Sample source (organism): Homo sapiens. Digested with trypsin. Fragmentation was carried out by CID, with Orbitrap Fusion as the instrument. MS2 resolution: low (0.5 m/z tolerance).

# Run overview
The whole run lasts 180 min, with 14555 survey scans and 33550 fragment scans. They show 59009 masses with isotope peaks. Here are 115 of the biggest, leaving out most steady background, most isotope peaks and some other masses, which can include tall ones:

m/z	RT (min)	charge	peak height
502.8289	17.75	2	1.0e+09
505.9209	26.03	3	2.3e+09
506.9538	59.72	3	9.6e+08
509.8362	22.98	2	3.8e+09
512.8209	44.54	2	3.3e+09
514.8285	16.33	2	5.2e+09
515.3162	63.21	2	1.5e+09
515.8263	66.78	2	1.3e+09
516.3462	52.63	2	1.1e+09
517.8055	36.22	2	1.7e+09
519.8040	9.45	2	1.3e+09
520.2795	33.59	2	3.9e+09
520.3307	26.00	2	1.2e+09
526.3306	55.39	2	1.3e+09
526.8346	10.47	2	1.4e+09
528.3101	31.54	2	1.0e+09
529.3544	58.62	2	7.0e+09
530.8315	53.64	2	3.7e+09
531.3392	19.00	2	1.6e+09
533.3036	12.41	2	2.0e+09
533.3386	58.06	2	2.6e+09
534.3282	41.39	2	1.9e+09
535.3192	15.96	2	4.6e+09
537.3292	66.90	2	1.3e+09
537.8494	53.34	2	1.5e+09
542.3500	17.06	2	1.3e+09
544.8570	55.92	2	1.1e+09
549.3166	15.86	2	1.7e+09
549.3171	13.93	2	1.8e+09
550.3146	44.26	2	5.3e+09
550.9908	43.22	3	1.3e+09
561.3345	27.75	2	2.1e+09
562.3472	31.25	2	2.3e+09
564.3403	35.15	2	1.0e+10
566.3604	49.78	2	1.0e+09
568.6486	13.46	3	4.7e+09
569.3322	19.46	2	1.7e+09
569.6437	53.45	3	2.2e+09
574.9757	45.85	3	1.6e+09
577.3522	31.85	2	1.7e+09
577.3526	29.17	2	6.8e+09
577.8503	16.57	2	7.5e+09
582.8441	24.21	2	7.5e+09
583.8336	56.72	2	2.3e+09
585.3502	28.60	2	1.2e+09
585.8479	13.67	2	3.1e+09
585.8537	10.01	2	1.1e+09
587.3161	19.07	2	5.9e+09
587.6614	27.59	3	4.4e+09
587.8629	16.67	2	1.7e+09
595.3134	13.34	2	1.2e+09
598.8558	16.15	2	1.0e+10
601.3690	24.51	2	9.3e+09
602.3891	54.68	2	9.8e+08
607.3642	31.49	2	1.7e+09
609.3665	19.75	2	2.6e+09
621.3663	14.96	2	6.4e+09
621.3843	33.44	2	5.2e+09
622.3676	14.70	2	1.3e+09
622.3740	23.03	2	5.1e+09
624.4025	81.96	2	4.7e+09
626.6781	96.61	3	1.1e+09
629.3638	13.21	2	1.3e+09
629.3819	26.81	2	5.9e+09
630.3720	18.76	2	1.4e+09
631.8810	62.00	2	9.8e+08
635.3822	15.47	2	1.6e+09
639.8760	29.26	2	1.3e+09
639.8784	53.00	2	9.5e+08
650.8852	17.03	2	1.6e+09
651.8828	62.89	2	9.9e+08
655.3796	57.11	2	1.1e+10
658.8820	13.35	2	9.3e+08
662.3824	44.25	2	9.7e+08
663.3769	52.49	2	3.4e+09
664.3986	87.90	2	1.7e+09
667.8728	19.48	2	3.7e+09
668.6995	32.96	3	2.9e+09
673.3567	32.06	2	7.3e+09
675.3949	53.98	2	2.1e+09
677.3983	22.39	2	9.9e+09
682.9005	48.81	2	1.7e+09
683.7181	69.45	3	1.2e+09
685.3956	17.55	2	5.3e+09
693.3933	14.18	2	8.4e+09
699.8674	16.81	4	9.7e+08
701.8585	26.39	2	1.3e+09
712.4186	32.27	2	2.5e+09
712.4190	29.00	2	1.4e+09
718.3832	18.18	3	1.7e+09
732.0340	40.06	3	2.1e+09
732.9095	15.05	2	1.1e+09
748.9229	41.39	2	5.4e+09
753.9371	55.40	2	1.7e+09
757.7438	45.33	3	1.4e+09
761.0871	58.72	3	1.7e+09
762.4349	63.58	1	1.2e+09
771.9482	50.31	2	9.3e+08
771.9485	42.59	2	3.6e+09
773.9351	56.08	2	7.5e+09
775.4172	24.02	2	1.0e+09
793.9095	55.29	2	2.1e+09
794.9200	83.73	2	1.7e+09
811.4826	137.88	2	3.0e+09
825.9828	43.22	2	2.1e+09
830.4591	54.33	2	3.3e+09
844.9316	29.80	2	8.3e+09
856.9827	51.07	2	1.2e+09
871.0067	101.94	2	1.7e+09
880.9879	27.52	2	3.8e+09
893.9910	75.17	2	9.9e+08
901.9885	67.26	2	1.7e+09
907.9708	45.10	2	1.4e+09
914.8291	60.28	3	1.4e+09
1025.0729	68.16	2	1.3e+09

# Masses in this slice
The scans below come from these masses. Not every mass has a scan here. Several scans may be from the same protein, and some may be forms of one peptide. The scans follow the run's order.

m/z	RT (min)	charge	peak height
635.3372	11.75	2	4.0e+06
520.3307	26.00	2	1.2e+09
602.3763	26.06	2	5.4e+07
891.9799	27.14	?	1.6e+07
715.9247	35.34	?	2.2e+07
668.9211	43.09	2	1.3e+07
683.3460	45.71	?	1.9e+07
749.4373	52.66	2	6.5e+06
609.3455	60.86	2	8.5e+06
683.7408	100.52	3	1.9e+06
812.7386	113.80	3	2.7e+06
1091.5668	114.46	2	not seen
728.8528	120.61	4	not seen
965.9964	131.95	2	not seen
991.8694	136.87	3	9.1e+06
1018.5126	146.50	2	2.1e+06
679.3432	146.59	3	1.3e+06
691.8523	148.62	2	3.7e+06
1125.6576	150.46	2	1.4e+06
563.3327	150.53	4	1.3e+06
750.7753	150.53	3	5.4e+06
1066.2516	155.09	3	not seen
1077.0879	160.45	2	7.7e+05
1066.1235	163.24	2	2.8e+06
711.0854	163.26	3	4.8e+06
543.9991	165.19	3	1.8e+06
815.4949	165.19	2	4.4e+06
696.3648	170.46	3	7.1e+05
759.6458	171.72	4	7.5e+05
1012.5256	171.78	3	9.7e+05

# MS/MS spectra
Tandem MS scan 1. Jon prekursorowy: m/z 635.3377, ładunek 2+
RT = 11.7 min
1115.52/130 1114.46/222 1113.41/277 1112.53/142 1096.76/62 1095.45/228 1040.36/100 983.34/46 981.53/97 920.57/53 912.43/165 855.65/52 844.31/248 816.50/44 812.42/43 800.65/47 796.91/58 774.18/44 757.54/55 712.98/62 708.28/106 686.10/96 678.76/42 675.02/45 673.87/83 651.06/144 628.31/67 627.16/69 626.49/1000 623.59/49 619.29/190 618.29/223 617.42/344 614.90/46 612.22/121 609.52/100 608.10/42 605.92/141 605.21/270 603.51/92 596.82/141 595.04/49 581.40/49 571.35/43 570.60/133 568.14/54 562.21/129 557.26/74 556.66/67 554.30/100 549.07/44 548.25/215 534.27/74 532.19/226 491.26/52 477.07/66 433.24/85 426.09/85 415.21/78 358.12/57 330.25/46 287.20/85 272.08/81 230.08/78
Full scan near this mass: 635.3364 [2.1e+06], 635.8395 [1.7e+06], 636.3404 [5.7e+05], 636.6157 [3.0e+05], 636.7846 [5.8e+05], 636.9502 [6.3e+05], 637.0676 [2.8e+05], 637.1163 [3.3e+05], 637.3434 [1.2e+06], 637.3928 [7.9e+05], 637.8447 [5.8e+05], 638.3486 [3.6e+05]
Best match: (tmt)-GAGFGPQHNR [0.99]
Protein: OCIA domain-containing protein 2 (OCIAD2, Q56VL3)
Identified fragments: y2-NH3 = 272.08, b1 = 287.20, a2 = 330.25, b2 = 358.12, b3 = 415.21, y3 = 426.09, a4 = 534.27, b9(2+) = 548.25, y4 = 554.30, b4 = 562.21, prec-H2O(2+) = 626.49, y5 = 651.06, y6 = 708.28, b7 = 844.31, y8 = 912.43, b8 = 981.53, y9 = 983.34, b9 = 1095.45

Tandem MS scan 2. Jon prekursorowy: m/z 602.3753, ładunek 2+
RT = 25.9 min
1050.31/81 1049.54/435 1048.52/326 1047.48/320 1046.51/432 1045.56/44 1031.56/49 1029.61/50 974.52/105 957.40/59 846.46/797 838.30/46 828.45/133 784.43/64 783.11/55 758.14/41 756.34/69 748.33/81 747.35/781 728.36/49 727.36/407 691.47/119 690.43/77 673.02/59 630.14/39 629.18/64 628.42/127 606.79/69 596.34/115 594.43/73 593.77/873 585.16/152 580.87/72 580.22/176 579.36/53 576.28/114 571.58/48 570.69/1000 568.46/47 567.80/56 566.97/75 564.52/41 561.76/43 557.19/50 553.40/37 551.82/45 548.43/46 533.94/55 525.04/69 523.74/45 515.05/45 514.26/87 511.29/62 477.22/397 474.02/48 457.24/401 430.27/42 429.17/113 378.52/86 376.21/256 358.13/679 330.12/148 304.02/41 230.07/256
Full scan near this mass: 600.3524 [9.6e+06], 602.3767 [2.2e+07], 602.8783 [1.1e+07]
Best match: (tmt)-QVGNVTK(tmt) [0.99]
Protein: Fatty acid-binding protein, brain (FABP7, O15540)
Identified fragments: a1 = 330.12, b1 = 358.13, y1 = 376.21, a2 = 429.17, b2 = 457.24, y2 = 477.22, b3 = 514.26, y3 = 576.28, prec-H2O(2+) = 593.77, b4 = 628.42, y4 = 690.43, b5 = 727.36, b5+i = 728.36, y5 = 747.35, y5+i = 748.33, b6 = 828.45, y6 = 846.46

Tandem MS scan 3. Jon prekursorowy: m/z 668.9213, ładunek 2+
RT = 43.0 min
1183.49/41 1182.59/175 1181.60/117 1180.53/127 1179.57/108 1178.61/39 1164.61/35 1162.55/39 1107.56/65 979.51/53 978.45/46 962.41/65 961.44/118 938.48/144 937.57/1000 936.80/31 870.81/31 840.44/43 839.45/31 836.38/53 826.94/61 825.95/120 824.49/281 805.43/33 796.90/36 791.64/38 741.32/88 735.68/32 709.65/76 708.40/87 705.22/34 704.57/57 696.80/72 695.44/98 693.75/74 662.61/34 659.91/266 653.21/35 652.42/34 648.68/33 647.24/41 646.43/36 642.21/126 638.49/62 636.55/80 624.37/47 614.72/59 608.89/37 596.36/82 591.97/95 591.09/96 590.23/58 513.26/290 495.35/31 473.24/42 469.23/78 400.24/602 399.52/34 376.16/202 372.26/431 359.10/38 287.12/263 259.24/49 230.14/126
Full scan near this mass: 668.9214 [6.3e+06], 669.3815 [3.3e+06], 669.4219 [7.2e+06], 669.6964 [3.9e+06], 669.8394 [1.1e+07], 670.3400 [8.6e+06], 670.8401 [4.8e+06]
Best match: (tmt)-GIPVVEHK(tmt) [0.99]
Protein: DNA topoisomerase 2-beta (TOP2B, Q02880) (or a close relative)
Identified fragments: a1 = 259.24, b1 = 287.12, y1-NH3 = 359.10, a2 = 372.26, y1 = 376.16, b2 = 400.24, y2-H2O = 495.35, y2 = 513.26, b4 = 596.36, y3-H2O = 624.37, y3 = 642.21, prec-H2O(2+) = 659.91, b5 = 695.44, y4 = 741.32, b6 = 824.49, y5 = 840.44, y6 = 937.57, y6+i = 938.48, b7 = 961.44, b7+i = 962.41

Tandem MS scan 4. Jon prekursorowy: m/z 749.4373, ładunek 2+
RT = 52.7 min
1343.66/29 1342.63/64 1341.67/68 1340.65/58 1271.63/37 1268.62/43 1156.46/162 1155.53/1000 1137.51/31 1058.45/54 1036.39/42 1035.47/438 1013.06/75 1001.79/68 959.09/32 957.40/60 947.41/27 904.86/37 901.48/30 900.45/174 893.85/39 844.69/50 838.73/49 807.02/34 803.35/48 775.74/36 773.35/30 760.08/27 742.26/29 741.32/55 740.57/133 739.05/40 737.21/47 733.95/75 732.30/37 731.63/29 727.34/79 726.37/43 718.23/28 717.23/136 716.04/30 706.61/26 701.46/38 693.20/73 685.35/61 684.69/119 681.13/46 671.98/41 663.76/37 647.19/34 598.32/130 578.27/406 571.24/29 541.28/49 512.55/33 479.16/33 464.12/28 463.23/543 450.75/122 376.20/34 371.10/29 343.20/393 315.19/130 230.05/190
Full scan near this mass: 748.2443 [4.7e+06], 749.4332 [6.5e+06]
Best match: (tmt)-LPTGPPQDSK(tmt) [0.99]
Protein: Transforming growth factor beta activator LRRC32 (LRRC32, Q14392)
Identified fragments: a1 = 315.19, b1 = 343.20, y1 = 376.20, y6(2+) = 450.75, y2 = 463.23, y2+i = 464.12, y7(2+) = 479.16, b3 = 541.28, y3 = 578.27, b4 = 598.32, prec-H2O(2+) = 740.57, y5 = 803.35, y6 = 900.45, y6+i = 901.48, y7 = 957.40, b8 = 1035.47, b8+i = 1036.39, y8 = 1058.45, y9-H2O = 1137.51, y9 = 1155.53, y9+i = 1156.46

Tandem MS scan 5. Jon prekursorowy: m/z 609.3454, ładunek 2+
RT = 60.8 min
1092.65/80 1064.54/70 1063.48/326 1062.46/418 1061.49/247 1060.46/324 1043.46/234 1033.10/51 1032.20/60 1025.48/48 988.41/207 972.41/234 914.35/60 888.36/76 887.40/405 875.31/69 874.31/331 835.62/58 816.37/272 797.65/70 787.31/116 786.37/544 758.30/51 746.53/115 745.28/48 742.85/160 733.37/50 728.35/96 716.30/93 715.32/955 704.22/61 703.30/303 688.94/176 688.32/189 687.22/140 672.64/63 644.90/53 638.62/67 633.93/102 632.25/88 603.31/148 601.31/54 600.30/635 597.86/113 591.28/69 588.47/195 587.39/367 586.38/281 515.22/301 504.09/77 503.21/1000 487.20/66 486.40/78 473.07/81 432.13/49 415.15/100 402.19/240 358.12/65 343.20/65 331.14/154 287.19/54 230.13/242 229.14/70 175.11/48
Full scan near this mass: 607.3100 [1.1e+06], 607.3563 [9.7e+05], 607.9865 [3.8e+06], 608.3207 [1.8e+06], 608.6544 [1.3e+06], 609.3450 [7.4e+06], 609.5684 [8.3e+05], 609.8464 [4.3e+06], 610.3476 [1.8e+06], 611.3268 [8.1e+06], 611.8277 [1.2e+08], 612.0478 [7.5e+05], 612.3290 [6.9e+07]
Best match: (tmt)-ATESPATRR [0.85]
Protein: N-acetylgalactosamine kinase (GALK2, Q01415)
Identified fragments: y1 = 175.11, y2 = 331.14, b2 = 402.19, y3-NH3 = 415.15, y3 = 432.13, y4 = 503.21, y4+i = 504.09, y6 = 687.22, b5 = 715.32, b5+i = 716.30, a6 = 758.30, b6 = 786.37, b6+i = 787.31, y7 = 816.37, b7 = 887.40, b7+i = 888.36, b8-H2O = 1025.48, b8 = 1043.46

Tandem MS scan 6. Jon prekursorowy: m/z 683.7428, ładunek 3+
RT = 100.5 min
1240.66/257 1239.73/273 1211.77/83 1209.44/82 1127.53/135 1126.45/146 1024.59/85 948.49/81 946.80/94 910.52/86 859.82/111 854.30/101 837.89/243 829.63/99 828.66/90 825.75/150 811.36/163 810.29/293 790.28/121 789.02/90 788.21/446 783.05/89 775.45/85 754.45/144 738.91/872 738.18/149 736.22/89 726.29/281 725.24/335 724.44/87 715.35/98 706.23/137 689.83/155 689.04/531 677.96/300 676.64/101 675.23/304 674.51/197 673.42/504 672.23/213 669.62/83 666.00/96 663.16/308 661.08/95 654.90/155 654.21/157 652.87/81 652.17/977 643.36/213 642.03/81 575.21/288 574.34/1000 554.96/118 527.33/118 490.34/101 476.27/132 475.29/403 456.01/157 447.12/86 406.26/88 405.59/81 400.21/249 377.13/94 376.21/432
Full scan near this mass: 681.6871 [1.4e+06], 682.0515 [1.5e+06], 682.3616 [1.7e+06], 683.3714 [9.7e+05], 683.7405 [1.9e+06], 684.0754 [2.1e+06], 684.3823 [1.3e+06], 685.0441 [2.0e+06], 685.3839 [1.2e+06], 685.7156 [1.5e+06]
Best match: (tmt)-GIPLDQGSELHVVVK(tmt) [0.99]
Protein: Dysferlin (DYSF, O75923)
Identified fragments: y1 = 376.21, y1+i = 377.13, b2 = 400.21, y2 = 475.29, y2+i = 476.27, b8-H2O(2+) = 490.34, y3 = 574.34, y3+i = 575.21, y10(2+) = 663.16, y4 = 673.42, y4+i = 674.51, prec-H2O(3+) = 677.96, b11(2+) = 689.04, b5 = 725.24, b13(2+) = 788.21, y13(2+) = 825.75, b14(2+) = 837.89, b7 = 910.52, b9 = 1126.45

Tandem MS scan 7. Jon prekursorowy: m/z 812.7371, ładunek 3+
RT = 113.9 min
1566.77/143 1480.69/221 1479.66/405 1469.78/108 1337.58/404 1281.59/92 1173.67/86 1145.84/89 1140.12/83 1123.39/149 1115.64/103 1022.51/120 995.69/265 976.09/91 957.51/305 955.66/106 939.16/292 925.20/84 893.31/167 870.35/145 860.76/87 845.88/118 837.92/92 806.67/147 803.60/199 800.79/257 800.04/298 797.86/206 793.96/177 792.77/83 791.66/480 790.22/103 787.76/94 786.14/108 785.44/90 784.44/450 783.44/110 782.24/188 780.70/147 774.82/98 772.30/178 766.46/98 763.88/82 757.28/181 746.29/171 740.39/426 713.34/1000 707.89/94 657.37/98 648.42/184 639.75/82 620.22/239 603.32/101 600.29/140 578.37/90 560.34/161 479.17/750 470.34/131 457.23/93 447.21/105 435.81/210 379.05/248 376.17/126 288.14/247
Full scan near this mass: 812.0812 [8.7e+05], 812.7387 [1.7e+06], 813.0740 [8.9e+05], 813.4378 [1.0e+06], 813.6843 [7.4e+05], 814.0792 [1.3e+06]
Best match: MLRQQRSGPLEAC(cam)YGELGQSR [0.65]
Protein: Myotubularin-related protein 10 (MTMR10, Q9NXD2), if the peptide is right
Identified fragments: y4 = 447.21, b8(2+) = 479.17, y5 = 560.34, b5 = 657.37, y13(2+) = 740.39, y7 = 746.29, b14(2+) = 845.88, b16(2+) = 939.16, b8 = 957.51, b17(2+) = 995.69, y13 = 1479.66, y13+i = 1480.69

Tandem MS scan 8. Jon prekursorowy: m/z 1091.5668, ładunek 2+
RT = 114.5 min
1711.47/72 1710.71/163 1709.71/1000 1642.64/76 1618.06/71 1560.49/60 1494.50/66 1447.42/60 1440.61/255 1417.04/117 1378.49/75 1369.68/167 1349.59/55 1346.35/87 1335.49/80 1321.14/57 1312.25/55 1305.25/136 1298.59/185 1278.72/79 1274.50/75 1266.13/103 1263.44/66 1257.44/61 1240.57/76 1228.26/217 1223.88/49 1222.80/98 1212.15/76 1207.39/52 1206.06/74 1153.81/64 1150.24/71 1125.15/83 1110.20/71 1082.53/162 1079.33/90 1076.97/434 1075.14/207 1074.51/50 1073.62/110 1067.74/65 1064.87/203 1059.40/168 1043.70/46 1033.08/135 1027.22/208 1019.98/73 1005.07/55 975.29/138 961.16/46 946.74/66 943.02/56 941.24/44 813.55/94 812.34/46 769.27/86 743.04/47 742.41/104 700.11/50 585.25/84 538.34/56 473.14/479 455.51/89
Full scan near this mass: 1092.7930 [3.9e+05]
Best match: (tmt)-QINNYISC(cam)FAPGDPK(tmt) [0.98]
Protein: Dedicator of cytokinesis protein 9 (DOCK9, Q9BZ29)
Identified fragments: y2 = 473.14, b3 = 585.25, y5 = 742.41, y6 = 813.55, b6 = 975.29, prec-H2O(2+) = 1082.53, y9 = 1207.39, b8 = 1222.80, b8+i = 1223.88, b9 = 1369.68, b10 = 1440.61, b13 = 1709.71, b13+i = 1710.71

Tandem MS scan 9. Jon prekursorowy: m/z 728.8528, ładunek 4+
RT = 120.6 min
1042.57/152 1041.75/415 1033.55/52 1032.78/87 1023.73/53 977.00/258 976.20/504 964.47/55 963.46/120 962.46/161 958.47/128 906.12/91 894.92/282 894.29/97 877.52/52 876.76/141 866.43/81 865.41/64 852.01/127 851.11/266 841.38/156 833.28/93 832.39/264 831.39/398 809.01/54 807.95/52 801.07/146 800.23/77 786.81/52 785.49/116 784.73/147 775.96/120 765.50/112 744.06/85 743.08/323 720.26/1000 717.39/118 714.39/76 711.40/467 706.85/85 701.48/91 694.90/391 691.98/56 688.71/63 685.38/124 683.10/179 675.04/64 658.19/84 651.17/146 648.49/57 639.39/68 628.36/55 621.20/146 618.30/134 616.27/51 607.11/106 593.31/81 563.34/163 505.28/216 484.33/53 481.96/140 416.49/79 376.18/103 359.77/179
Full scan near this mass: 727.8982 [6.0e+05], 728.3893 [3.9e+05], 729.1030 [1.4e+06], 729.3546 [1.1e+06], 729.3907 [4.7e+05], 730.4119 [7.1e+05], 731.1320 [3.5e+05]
Best match: (tmt)-VEYPIMYSTDPENGHIFNC(cam)IQR [0.90]
Protein: Glutathione S-transferase 3, mitochondrial (MGST3, O14880)
Identified fragments: a3 = 593.31, b3 = 621.20, y16(3+) = 651.17, y12(2+) = 743.08, y13(2+) = 800.23, b5 = 831.39, b5+i = 832.39, y14(2+) = 851.11, y15(2+) = 894.29, b6 = 962.46, b6+i = 963.46, y16(2+) = 976.20, y17(2+) = 1041.75

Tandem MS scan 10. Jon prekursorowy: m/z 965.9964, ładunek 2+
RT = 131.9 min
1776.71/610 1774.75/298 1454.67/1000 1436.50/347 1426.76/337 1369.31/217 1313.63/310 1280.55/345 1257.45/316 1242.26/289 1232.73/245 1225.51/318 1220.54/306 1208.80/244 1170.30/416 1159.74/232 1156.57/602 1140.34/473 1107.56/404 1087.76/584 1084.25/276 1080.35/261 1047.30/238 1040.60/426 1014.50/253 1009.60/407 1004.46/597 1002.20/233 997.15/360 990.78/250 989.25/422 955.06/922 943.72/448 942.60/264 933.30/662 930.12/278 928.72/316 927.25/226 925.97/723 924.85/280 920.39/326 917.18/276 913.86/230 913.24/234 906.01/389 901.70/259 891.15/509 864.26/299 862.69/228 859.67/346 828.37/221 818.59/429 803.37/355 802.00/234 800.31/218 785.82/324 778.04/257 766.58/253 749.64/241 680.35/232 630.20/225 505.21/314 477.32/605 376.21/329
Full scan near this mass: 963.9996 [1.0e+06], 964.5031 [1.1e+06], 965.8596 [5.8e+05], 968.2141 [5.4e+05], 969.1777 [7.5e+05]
Best match: (tmt)-C(cam)DIC(cam)LLTFSDTK(tmt) [0.90]
Protein: Zinc finger Y-chromosomal protein (ZFY, P08048) (or a close relative)
Identified fragments: y1 = 376.21, y2 = 477.32, b2 = 505.21, b6 = 1004.46, y7 = 1040.60, y9 = 1313.63, y10 = 1426.76, b10 = 1454.67

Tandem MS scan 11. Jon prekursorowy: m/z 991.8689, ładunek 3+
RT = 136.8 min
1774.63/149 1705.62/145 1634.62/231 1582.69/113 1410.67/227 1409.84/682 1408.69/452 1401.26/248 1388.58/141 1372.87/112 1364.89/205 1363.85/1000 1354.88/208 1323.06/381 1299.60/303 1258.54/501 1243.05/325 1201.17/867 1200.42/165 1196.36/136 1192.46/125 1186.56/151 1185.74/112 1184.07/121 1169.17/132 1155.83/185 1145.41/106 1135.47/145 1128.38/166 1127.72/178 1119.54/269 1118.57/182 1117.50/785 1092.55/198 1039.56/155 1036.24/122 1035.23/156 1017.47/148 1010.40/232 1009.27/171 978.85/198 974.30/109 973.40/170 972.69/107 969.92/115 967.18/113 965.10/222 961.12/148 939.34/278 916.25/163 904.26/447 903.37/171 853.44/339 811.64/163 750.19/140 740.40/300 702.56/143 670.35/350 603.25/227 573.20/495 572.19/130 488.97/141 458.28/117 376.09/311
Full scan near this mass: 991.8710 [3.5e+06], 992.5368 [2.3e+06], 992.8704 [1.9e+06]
Best match: no confident match

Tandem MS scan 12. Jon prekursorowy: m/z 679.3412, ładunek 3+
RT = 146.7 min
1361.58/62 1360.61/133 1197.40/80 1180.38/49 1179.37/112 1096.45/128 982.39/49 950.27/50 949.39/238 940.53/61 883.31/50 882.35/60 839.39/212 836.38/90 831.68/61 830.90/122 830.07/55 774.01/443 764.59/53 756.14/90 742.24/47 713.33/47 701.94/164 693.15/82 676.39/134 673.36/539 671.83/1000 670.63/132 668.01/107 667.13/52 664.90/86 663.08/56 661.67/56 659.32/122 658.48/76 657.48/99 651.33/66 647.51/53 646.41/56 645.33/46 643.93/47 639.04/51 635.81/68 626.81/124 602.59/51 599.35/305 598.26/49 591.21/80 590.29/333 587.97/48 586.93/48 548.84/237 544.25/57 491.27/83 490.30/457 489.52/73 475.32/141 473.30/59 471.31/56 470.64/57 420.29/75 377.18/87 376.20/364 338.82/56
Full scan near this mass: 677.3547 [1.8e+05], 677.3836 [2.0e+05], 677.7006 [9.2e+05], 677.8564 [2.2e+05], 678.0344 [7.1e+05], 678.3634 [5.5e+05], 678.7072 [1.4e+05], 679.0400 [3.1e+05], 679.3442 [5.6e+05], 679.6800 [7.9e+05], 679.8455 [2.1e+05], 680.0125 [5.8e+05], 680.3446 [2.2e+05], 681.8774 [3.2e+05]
Best match: (tmt)-SMSDDALFTYWNK(tmt) [0.90]
Protein: Dedicator of cytokinesis protein 9 (DOCK9, Q9BZ29)
Identified fragments: y3(2+) = 338.82, y1 = 376.20, y1+i = 377.18, y2-NH3 = 473.30, b7(2+) = 475.32, y2 = 490.30, y2+i = 491.27, y6(2+) = 544.25, b8(2+) = 548.84, b9-H2O(2+) = 590.29, b9(2+) = 599.35, y3-NH3 = 659.32, b10-H2O(2+) = 671.83, prec-H2O(3+) = 673.36, y3 = 676.39, b11(2+) = 774.01, b12(2+) = 830.90, b6 = 836.38, y4 = 839.39, y5 = 940.53, b7 = 949.39, b7+i = 950.27, b8 = 1096.45, b9 = 1197.40, b10 = 1360.61, b10+i = 1361.58

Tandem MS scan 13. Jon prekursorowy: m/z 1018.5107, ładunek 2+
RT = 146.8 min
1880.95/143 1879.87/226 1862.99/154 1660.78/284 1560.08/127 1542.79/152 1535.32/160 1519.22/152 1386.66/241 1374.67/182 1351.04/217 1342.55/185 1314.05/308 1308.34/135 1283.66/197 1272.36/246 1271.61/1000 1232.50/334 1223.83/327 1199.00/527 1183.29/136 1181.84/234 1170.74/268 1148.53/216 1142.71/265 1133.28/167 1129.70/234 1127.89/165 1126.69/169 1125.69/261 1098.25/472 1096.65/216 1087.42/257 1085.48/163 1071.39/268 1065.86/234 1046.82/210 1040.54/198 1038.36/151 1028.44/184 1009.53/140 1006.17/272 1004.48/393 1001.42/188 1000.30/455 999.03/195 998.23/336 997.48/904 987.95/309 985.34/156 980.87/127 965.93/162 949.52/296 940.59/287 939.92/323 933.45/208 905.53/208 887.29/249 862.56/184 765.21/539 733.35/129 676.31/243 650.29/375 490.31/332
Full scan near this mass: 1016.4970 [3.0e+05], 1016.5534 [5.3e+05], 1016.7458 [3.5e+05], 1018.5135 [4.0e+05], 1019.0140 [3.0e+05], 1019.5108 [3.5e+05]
The same neutral mass as scan 12, at another charge and at about the same time. The peaks in common include scan 12's b7, b8, y2, y3 and y5.
Best match: (tmt)-SMSDDALFTYWNK(tmt) [0.99]
Protein: Dedicator of cytokinesis protein 9 (DOCK9, Q9BZ29)
Identified fragments: y2 = 490.31, b4 = 650.29, y3 = 676.31, b5 = 765.21, y5 = 940.59, b7 = 949.52, prec-H2O(2+) = 1009.53, y6 = 1087.42, b8 = 1096.65, y8 = 1271.61, b10-H2O = 1342.55, y9 = 1386.66, b12 = 1660.78

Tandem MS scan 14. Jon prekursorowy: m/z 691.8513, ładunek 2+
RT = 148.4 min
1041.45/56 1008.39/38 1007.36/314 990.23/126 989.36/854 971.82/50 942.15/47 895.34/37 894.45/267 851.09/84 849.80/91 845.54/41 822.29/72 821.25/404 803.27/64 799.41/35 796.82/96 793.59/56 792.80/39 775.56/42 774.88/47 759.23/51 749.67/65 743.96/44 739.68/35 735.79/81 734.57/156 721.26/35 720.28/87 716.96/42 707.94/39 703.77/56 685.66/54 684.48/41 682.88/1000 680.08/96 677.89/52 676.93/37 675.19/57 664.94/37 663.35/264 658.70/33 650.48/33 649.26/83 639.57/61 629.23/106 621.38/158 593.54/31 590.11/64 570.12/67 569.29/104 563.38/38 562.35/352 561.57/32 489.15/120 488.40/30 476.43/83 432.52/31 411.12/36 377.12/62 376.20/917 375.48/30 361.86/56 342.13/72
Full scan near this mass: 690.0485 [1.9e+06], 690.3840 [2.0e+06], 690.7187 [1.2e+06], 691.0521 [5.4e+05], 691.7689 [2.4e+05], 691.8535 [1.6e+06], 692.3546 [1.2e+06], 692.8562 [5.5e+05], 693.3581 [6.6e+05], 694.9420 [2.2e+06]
Best match: (ac)-VEAFC(cam)ATWK(tmt) [0.99]
Protein: Fatty acid-binding protein, brain (FABP7, O15540)
Identified fragments: b3 = 342.13, y1 = 376.20, y1+i = 377.12, b4 = 489.15, y2 = 562.35, y2+i = 563.38, y8(2+) = 621.38, b5 = 649.26, y3 = 663.35, prec-H2O(2+) = 682.88, b6 = 720.28, b6+i = 721.26, y4 = 734.57, b7-H2O = 803.27, b7 = 821.25, b7+i = 822.29, y5 = 894.45, y5+i = 895.34, b8-H2O = 989.36, b8-H2O+i = 990.23, b8 = 1007.36, b8+i = 1008.39, y6 = 1041.45

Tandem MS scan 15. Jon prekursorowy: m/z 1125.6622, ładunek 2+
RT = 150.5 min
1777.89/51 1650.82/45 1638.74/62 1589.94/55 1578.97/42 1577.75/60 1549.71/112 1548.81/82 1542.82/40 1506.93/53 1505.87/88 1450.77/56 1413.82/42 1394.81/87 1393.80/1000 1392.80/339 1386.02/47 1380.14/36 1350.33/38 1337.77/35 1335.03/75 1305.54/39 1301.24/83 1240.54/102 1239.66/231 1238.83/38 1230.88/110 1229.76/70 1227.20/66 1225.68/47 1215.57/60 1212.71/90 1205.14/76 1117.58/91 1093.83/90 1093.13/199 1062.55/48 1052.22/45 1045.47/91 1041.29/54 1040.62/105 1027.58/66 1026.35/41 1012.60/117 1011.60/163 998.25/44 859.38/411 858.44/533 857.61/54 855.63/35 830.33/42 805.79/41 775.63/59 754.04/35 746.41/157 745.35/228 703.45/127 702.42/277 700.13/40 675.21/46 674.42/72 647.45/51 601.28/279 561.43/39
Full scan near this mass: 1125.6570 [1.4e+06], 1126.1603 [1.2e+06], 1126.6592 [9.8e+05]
Best match: (tmt)-DESLALPAVNPLVTPQK(tmt) [0.99]
Protein: Dedicator of cytokinesis protein 9 (DOCK9, Q9BZ29)
Identified fragments: y3 = 601.28, b4 = 674.42, y4 = 702.42, y4+i = 703.45, b5 = 745.35, b6 = 858.44, y7 = 1011.60, y7+i = 1012.60, prec-NH3(2+) = 1117.58, b10 = 1239.66, b10+i = 1240.54, y11 = 1392.80, y12 = 1505.87, y12+i = 1506.93, b13 = 1548.81

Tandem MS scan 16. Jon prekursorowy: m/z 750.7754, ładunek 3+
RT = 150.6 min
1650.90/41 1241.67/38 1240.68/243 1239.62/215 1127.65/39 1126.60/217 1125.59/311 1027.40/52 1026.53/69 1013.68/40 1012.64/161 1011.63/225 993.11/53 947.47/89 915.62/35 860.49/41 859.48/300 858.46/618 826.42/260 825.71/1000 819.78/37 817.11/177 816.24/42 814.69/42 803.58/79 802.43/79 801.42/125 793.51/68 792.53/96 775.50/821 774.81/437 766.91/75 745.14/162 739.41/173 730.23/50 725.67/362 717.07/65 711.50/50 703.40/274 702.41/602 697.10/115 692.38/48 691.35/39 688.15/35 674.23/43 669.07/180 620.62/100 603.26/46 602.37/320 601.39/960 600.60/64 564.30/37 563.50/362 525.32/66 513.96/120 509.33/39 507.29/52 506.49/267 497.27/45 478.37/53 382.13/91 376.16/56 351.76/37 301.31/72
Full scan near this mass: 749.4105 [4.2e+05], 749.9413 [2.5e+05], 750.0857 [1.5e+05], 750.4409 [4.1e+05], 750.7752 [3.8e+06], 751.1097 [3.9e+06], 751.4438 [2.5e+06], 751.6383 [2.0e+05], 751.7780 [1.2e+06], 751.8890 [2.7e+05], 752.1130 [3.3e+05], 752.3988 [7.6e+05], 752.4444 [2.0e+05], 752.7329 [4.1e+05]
The same neutral mass as scan 15, at another charge and at about the same time. Shared peaks include that scan's b4, b6, b10, y3, y4 and y7.
Best match: (tmt)-DESLALPAVNPLVTPQK(tmt) [0.99]
Protein: Dedicator of cytokinesis protein 9 (DOCK9, Q9BZ29)
Identified fragments: y3(2+) = 301.31, y4(2+) = 351.76, y1 = 376.16, y7(2+) = 506.49, b8(2+) = 513.96, y8(2+) or b9(2+) = 563.50, y3 = 601.39, y3+i = 602.37, b10(2+) = 620.62, b11(2+) = 669.07, b4 = 674.23, y11(2+) = 697.10, y4 = 702.41, y4+i = 703.40, b12(2+) = 725.67, b13(2+) = 774.81, y5 = 801.42, y5+i = 802.43, b14(2+) = 825.71, b6 = 858.46, b6+i = 859.48, y7 = 1011.63, y7+i = 1012.64, b8 = 1026.53, b8+i = 1027.40, b9 or y8 = 1125.59, b10 = 1239.62

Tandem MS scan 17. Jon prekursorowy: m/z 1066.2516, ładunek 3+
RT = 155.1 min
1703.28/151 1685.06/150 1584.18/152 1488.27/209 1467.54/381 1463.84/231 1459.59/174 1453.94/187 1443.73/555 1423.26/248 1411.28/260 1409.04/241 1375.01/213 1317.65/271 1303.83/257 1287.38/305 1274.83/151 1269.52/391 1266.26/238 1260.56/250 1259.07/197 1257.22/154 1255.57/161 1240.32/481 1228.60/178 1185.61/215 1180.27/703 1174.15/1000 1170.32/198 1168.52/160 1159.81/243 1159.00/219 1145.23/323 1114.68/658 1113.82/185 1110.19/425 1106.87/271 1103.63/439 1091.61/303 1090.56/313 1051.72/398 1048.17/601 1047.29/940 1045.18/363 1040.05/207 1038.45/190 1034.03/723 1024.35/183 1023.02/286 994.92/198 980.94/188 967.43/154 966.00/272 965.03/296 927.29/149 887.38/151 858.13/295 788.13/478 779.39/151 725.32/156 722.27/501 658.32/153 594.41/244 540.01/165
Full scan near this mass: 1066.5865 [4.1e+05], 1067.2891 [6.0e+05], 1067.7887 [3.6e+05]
Best match: (tmt)-EHLLMALAGIDTLLIRASYAQQPAESR [0.25] / (tmt)-SVDRLDETNLAPVLQSPDGNWVALK(tmt) at M+1 [0.15] / (tmt)-SVDRLDETNLAPVLQ(deam)SPDGNWVALK(tmt) [0.05]
Identified fragments, assuming the first: b4 = 722.27, y19(2+) = 1045.18, b8-H2O = 1090.56, b21(2+) = 1255.57

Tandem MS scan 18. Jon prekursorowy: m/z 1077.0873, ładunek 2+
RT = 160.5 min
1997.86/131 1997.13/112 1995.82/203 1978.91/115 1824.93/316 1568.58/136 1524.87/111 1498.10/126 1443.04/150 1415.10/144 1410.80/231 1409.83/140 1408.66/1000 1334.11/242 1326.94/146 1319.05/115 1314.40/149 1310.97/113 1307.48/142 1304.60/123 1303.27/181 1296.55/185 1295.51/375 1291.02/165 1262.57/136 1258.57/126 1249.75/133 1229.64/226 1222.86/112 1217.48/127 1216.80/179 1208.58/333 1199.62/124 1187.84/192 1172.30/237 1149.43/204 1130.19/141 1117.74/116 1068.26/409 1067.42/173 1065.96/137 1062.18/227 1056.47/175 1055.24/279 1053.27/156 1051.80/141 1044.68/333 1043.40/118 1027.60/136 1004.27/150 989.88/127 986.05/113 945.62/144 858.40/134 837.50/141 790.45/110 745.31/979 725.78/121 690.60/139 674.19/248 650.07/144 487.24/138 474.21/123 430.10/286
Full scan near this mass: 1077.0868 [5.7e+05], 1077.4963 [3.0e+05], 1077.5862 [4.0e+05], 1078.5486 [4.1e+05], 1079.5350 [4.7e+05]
Best match: (tmt)-VTSLDLSGNSLYSGLLER [0.90]
Protein: Transforming growth factor beta activator LRRC32 (LRRC32, Q14392)
Identified fragments: b2 = 430.10, y6 = 674.19, b5 = 745.31, y7 = 837.50, b6 = 858.40, b7 = 945.62, prec-H2O(2+) = 1068.26, y11 = 1208.58, y12 = 1295.51, y12+i = 1296.55, y13 = 1408.66, y13+i = 1409.83, y17 = 1824.93, b17 = 1978.91

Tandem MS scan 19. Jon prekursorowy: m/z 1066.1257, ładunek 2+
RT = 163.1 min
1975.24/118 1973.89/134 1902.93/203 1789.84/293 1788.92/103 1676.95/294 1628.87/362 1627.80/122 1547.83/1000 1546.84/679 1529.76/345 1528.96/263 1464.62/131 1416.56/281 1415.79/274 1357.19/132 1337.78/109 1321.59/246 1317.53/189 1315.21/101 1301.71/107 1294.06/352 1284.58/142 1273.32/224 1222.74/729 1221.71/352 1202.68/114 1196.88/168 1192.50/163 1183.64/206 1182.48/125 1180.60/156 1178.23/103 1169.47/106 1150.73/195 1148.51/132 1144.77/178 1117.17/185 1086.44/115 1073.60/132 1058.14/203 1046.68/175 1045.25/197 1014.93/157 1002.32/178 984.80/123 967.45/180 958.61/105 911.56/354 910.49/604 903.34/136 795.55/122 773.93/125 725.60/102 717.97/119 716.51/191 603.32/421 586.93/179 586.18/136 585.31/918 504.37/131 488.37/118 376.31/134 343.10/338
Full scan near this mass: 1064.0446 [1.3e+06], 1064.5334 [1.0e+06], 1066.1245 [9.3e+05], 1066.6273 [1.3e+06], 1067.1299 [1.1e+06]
Best match: (tmt)-LIEPLDYENVIVQK(tmt) [0.99]
Protein: Dedicator of cytokinesis protein 9 (DOCK9, Q9BZ29)
Identified fragments: b1 = 343.10, y1 = 376.31, y2 = 504.37, b3 = 585.31, b3+i = 586.18, y3 = 603.32, y4 = 716.51, y10(2+) = 725.60, y11(2+) = 773.93, b5 = 795.55, b6 = 910.49, b6+i = 911.56, b7 = 1073.60, b8 = 1202.68, y8 = 1221.71, b10 = 1415.79, y11-NH3 = 1529.76, y11 = 1546.84, b12 = 1627.80, y13 = 1788.92

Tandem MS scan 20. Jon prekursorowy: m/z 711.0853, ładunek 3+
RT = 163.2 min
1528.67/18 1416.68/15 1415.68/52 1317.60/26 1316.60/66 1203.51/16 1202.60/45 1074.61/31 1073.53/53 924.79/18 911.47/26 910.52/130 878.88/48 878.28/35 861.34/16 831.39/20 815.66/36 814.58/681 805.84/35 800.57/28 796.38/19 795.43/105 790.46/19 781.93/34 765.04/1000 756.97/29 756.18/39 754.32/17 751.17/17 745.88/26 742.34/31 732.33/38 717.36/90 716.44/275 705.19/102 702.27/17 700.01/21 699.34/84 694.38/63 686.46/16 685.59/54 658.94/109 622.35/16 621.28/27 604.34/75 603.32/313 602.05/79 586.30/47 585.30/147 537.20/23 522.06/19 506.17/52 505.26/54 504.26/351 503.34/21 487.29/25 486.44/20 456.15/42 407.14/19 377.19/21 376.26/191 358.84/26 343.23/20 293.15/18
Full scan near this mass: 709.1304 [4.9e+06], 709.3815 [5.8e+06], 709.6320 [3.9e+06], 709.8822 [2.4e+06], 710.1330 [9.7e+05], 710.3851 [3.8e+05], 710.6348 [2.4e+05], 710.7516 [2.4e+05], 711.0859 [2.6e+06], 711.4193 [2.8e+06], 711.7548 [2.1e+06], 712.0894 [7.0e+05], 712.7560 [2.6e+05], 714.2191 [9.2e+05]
The same neutral mass as scan 19, in a different charge state and at about the same time. Recurring here: scan 19's b6, b7, b8, b10, y1, y2, y3 and y4.
Best match: (tmt)-LIEPLDYENVIVQK(tmt) [0.99]
Protein: Dedicator of cytokinesis protein 9 (DOCK9, Q9BZ29)
Identified fragments: b1 = 343.23, y4(2+) = 358.84, y1 = 376.26, y1+i = 377.19, y2-NH3 = 487.29, y2 = 504.26, y2+i = 505.26, b7(2+) = 537.20, b3 = 585.30, y3 = 603.32, y3+i = 604.34, b9(2+) = 658.94, y4-NH3 or b10-H2O(2+) = 699.34, prec-H2O(3+) = 705.19, y4 = 716.44, y4+i = 717.36, b11(2+) = 765.04, b5 = 795.43, b5+i = 796.38, b12(2+) = 814.58, b6 = 910.52, b7 = 1073.53, b7+i = 1074.61, b8 = 1202.60, b8+i = 1203.51, b9 = 1316.60, b9+i = 1317.60, b10 = 1415.68, b10+i = 1416.68

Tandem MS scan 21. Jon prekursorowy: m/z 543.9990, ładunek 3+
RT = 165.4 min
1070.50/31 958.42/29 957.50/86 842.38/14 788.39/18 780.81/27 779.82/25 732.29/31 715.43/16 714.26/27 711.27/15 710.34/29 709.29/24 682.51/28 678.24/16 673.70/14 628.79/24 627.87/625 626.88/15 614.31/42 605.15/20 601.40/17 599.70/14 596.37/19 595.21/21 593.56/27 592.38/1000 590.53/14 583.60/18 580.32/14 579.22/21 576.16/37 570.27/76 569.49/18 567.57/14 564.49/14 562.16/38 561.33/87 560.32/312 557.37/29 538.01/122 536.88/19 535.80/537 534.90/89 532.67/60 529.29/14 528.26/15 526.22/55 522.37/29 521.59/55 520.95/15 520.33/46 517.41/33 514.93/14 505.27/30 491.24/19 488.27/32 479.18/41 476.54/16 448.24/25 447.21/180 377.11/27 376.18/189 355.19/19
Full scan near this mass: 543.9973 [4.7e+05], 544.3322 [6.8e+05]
Best match: (tmt)-LEELQDILAK(tmt) [0.90]
Protein: Triple functional domain protein (TRIO, O75962)
Identified fragments: y1 = 376.18, y1+i = 377.11, y2 = 447.21, y2+i = 448.24, b6(2+) = 479.18, b7(2+) = 535.80, prec-H2O(3+) = 538.01, y3 = 560.32, y3+i = 561.33, b8(2+) = 592.38, b9(2+) = 627.87, b4 = 714.26, b4+i = 715.43, b6 = 957.50, b6+i = 958.42, b7 = 1070.50

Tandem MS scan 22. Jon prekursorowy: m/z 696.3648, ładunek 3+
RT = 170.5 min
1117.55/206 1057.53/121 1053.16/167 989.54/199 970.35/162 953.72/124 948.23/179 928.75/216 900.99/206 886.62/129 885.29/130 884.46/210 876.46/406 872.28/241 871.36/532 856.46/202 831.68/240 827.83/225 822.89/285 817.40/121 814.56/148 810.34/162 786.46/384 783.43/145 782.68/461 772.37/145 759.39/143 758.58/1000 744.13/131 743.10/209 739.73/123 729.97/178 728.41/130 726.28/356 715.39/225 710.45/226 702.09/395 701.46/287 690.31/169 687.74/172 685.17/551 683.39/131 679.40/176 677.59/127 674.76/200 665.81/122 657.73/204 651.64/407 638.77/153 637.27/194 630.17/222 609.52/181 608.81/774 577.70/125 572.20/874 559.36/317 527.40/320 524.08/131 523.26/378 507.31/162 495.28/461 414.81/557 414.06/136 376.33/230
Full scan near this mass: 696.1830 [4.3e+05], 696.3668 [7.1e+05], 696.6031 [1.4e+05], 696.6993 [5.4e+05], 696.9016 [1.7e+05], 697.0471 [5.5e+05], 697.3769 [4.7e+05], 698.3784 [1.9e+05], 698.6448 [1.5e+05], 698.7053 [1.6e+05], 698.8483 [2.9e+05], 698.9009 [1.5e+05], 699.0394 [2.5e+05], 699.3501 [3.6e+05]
Best match: (tmt)-MLC(cam)EILQVGELPNEGR [0.90]
Protein: Engulfment and cell motility protein 2 (ELMO2, Q96JJ3)
Identified fragments: y5 = 572.20, b8(2+) = 608.81, b9(2+) = 637.27, y6 = 685.17, b10(2+) = 702.09, b11(2+) = 758.58, y8 = 871.36, y8+i = 872.28, b5 = 876.46, b14(2+) = 928.75, y9 = 970.35, b6 = 989.54, b7 = 1117.55

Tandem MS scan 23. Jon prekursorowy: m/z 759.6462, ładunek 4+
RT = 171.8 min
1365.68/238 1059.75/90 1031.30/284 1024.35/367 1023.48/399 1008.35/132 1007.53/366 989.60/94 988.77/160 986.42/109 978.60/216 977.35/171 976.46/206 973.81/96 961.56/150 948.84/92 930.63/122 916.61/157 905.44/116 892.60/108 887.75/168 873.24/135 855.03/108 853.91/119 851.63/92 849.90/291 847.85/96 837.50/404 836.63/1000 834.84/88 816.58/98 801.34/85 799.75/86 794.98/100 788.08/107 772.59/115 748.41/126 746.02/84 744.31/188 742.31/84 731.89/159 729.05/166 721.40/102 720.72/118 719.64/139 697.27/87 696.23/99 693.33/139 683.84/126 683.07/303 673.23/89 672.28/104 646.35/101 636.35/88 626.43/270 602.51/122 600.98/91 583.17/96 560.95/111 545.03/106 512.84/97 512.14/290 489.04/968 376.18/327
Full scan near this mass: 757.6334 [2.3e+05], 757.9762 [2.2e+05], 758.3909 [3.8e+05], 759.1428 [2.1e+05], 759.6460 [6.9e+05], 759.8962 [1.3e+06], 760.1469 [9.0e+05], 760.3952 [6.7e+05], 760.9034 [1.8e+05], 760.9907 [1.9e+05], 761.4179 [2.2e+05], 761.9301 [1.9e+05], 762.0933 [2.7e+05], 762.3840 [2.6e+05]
Best match: (tmt)-VYC(cam)ENQPMLPIGLSDIPGEAM(ox)VK(tmt) [0.99]
Protein: Casein kinase II subunit beta (CSNK2B, P67870)
Identified fragments: y1 = 376.18, y7(2+) = 489.04, y10(2+) = 646.35, b9(2+) = 683.07, y4 = 693.33, y13(2+) or b11(2+) = 788.08, b12(2+) = 816.58, y14(2+) = 836.63, b13(2+) = 873.24, b14(2+) = 916.61, y7 = 976.46, y17(2+) = 1007.53, b6 = 1023.48

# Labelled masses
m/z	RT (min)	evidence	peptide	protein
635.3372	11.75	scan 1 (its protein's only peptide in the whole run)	(tmt)-GAGFGPQHNR	OCIAD2 (rests on one peptide)
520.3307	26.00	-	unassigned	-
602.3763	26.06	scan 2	(tmt)-QVGNVTK(tmt)	FABP7
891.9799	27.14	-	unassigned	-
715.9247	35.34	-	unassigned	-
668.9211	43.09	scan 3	(tmt)-GIPVVEHK(tmt)	TOP2B (or a close relative)
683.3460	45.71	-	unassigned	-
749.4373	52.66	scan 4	(tmt)-LPTGPPQDSK(tmt)	LRRC32
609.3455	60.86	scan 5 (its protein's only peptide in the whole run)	(tmt)-ATESPATRR	GALK2 (rests on one peptide)
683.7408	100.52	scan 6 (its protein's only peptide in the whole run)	(tmt)-GIPLDQGSELHVVVK(tmt)	DYSF (rests on one peptide)
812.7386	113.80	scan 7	MLRQQRSGPLEAC(cam)YGELGQSR (uncertain)	MTMR10, if the peptide is right
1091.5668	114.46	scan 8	(tmt)-QINNYISC(cam)FAPGDPK(tmt)	DOCK9
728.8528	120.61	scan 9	(tmt)-VEYPIMYSTDPENGHIFNC(cam)IQR	MGST3
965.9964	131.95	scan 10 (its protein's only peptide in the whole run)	(tmt)-C(cam)DIC(cam)LLTFSDTK(tmt)	ZFY (or a close relative) (rests on one peptide)
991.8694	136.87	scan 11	unassigned	-
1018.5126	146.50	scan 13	(tmt)-SMSDDALFTYWNK(tmt)	DOCK9
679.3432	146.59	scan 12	(tmt)-SMSDDALFTYWNK(tmt)	DOCK9
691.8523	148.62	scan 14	(ac)-VEAFC(cam)ATWK(tmt)	FABP7
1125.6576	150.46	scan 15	(tmt)-DESLALPAVNPLVTPQK(tmt)	DOCK9
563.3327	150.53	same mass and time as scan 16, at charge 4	(tmt)-DESLALPAVNPLVTPQK(tmt)	DOCK9
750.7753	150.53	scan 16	(tmt)-DESLALPAVNPLVTPQK(tmt)	DOCK9
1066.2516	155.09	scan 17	(tmt)-EHLLMALAGIDTLLIRASYAQQPAESR (only a guess)	-
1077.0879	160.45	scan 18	(tmt)-VTSLDLSGNSLYSGLLER	LRRC32
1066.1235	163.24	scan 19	(tmt)-LIEPLDYENVIVQK(tmt)	DOCK9
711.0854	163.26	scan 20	(tmt)-LIEPLDYENVIVQK(tmt)	DOCK9
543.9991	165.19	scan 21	(tmt)-LEELQDILAK(tmt)	TRIO
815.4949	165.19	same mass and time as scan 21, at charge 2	(tmt)-LEELQDILAK(tmt)	TRIO
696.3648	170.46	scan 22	(tmt)-MLC(cam)EILQVGELPNEGR	ELMO2
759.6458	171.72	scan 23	(tmt)-VYC(cam)ENQPMLPIGLSDIPGEAM(ox)VK(tmt)	CSNK2B
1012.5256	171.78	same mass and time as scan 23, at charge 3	(tmt)-VYC(cam)ENQPMLPIGLSDIPGEAM(ox)VK(tmt)	CSNK2B

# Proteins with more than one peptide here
- Scans 2 and 14: 2 peptides of Fatty acid-binding protein, brain (FABP7, O15540). These scans cover residues 2-10 and 32-38 of its 132 residues.
- Scans 4 and 18: 2 peptides of Transforming growth factor beta activator LRRC32 (LRRC32, Q14392). These scans cover residues 126-143 and 279-288 of its 662 residues.
- Scans 8, 12, 13, 15, 16, 19 and 20: 4 peptides of Dedicator of cytokinesis protein 9 (DOCK9, Q9BZ29). These scans cover residues 48-61, 1045-1059, 1198-1214 and 1313-1325 of its 2069 residues.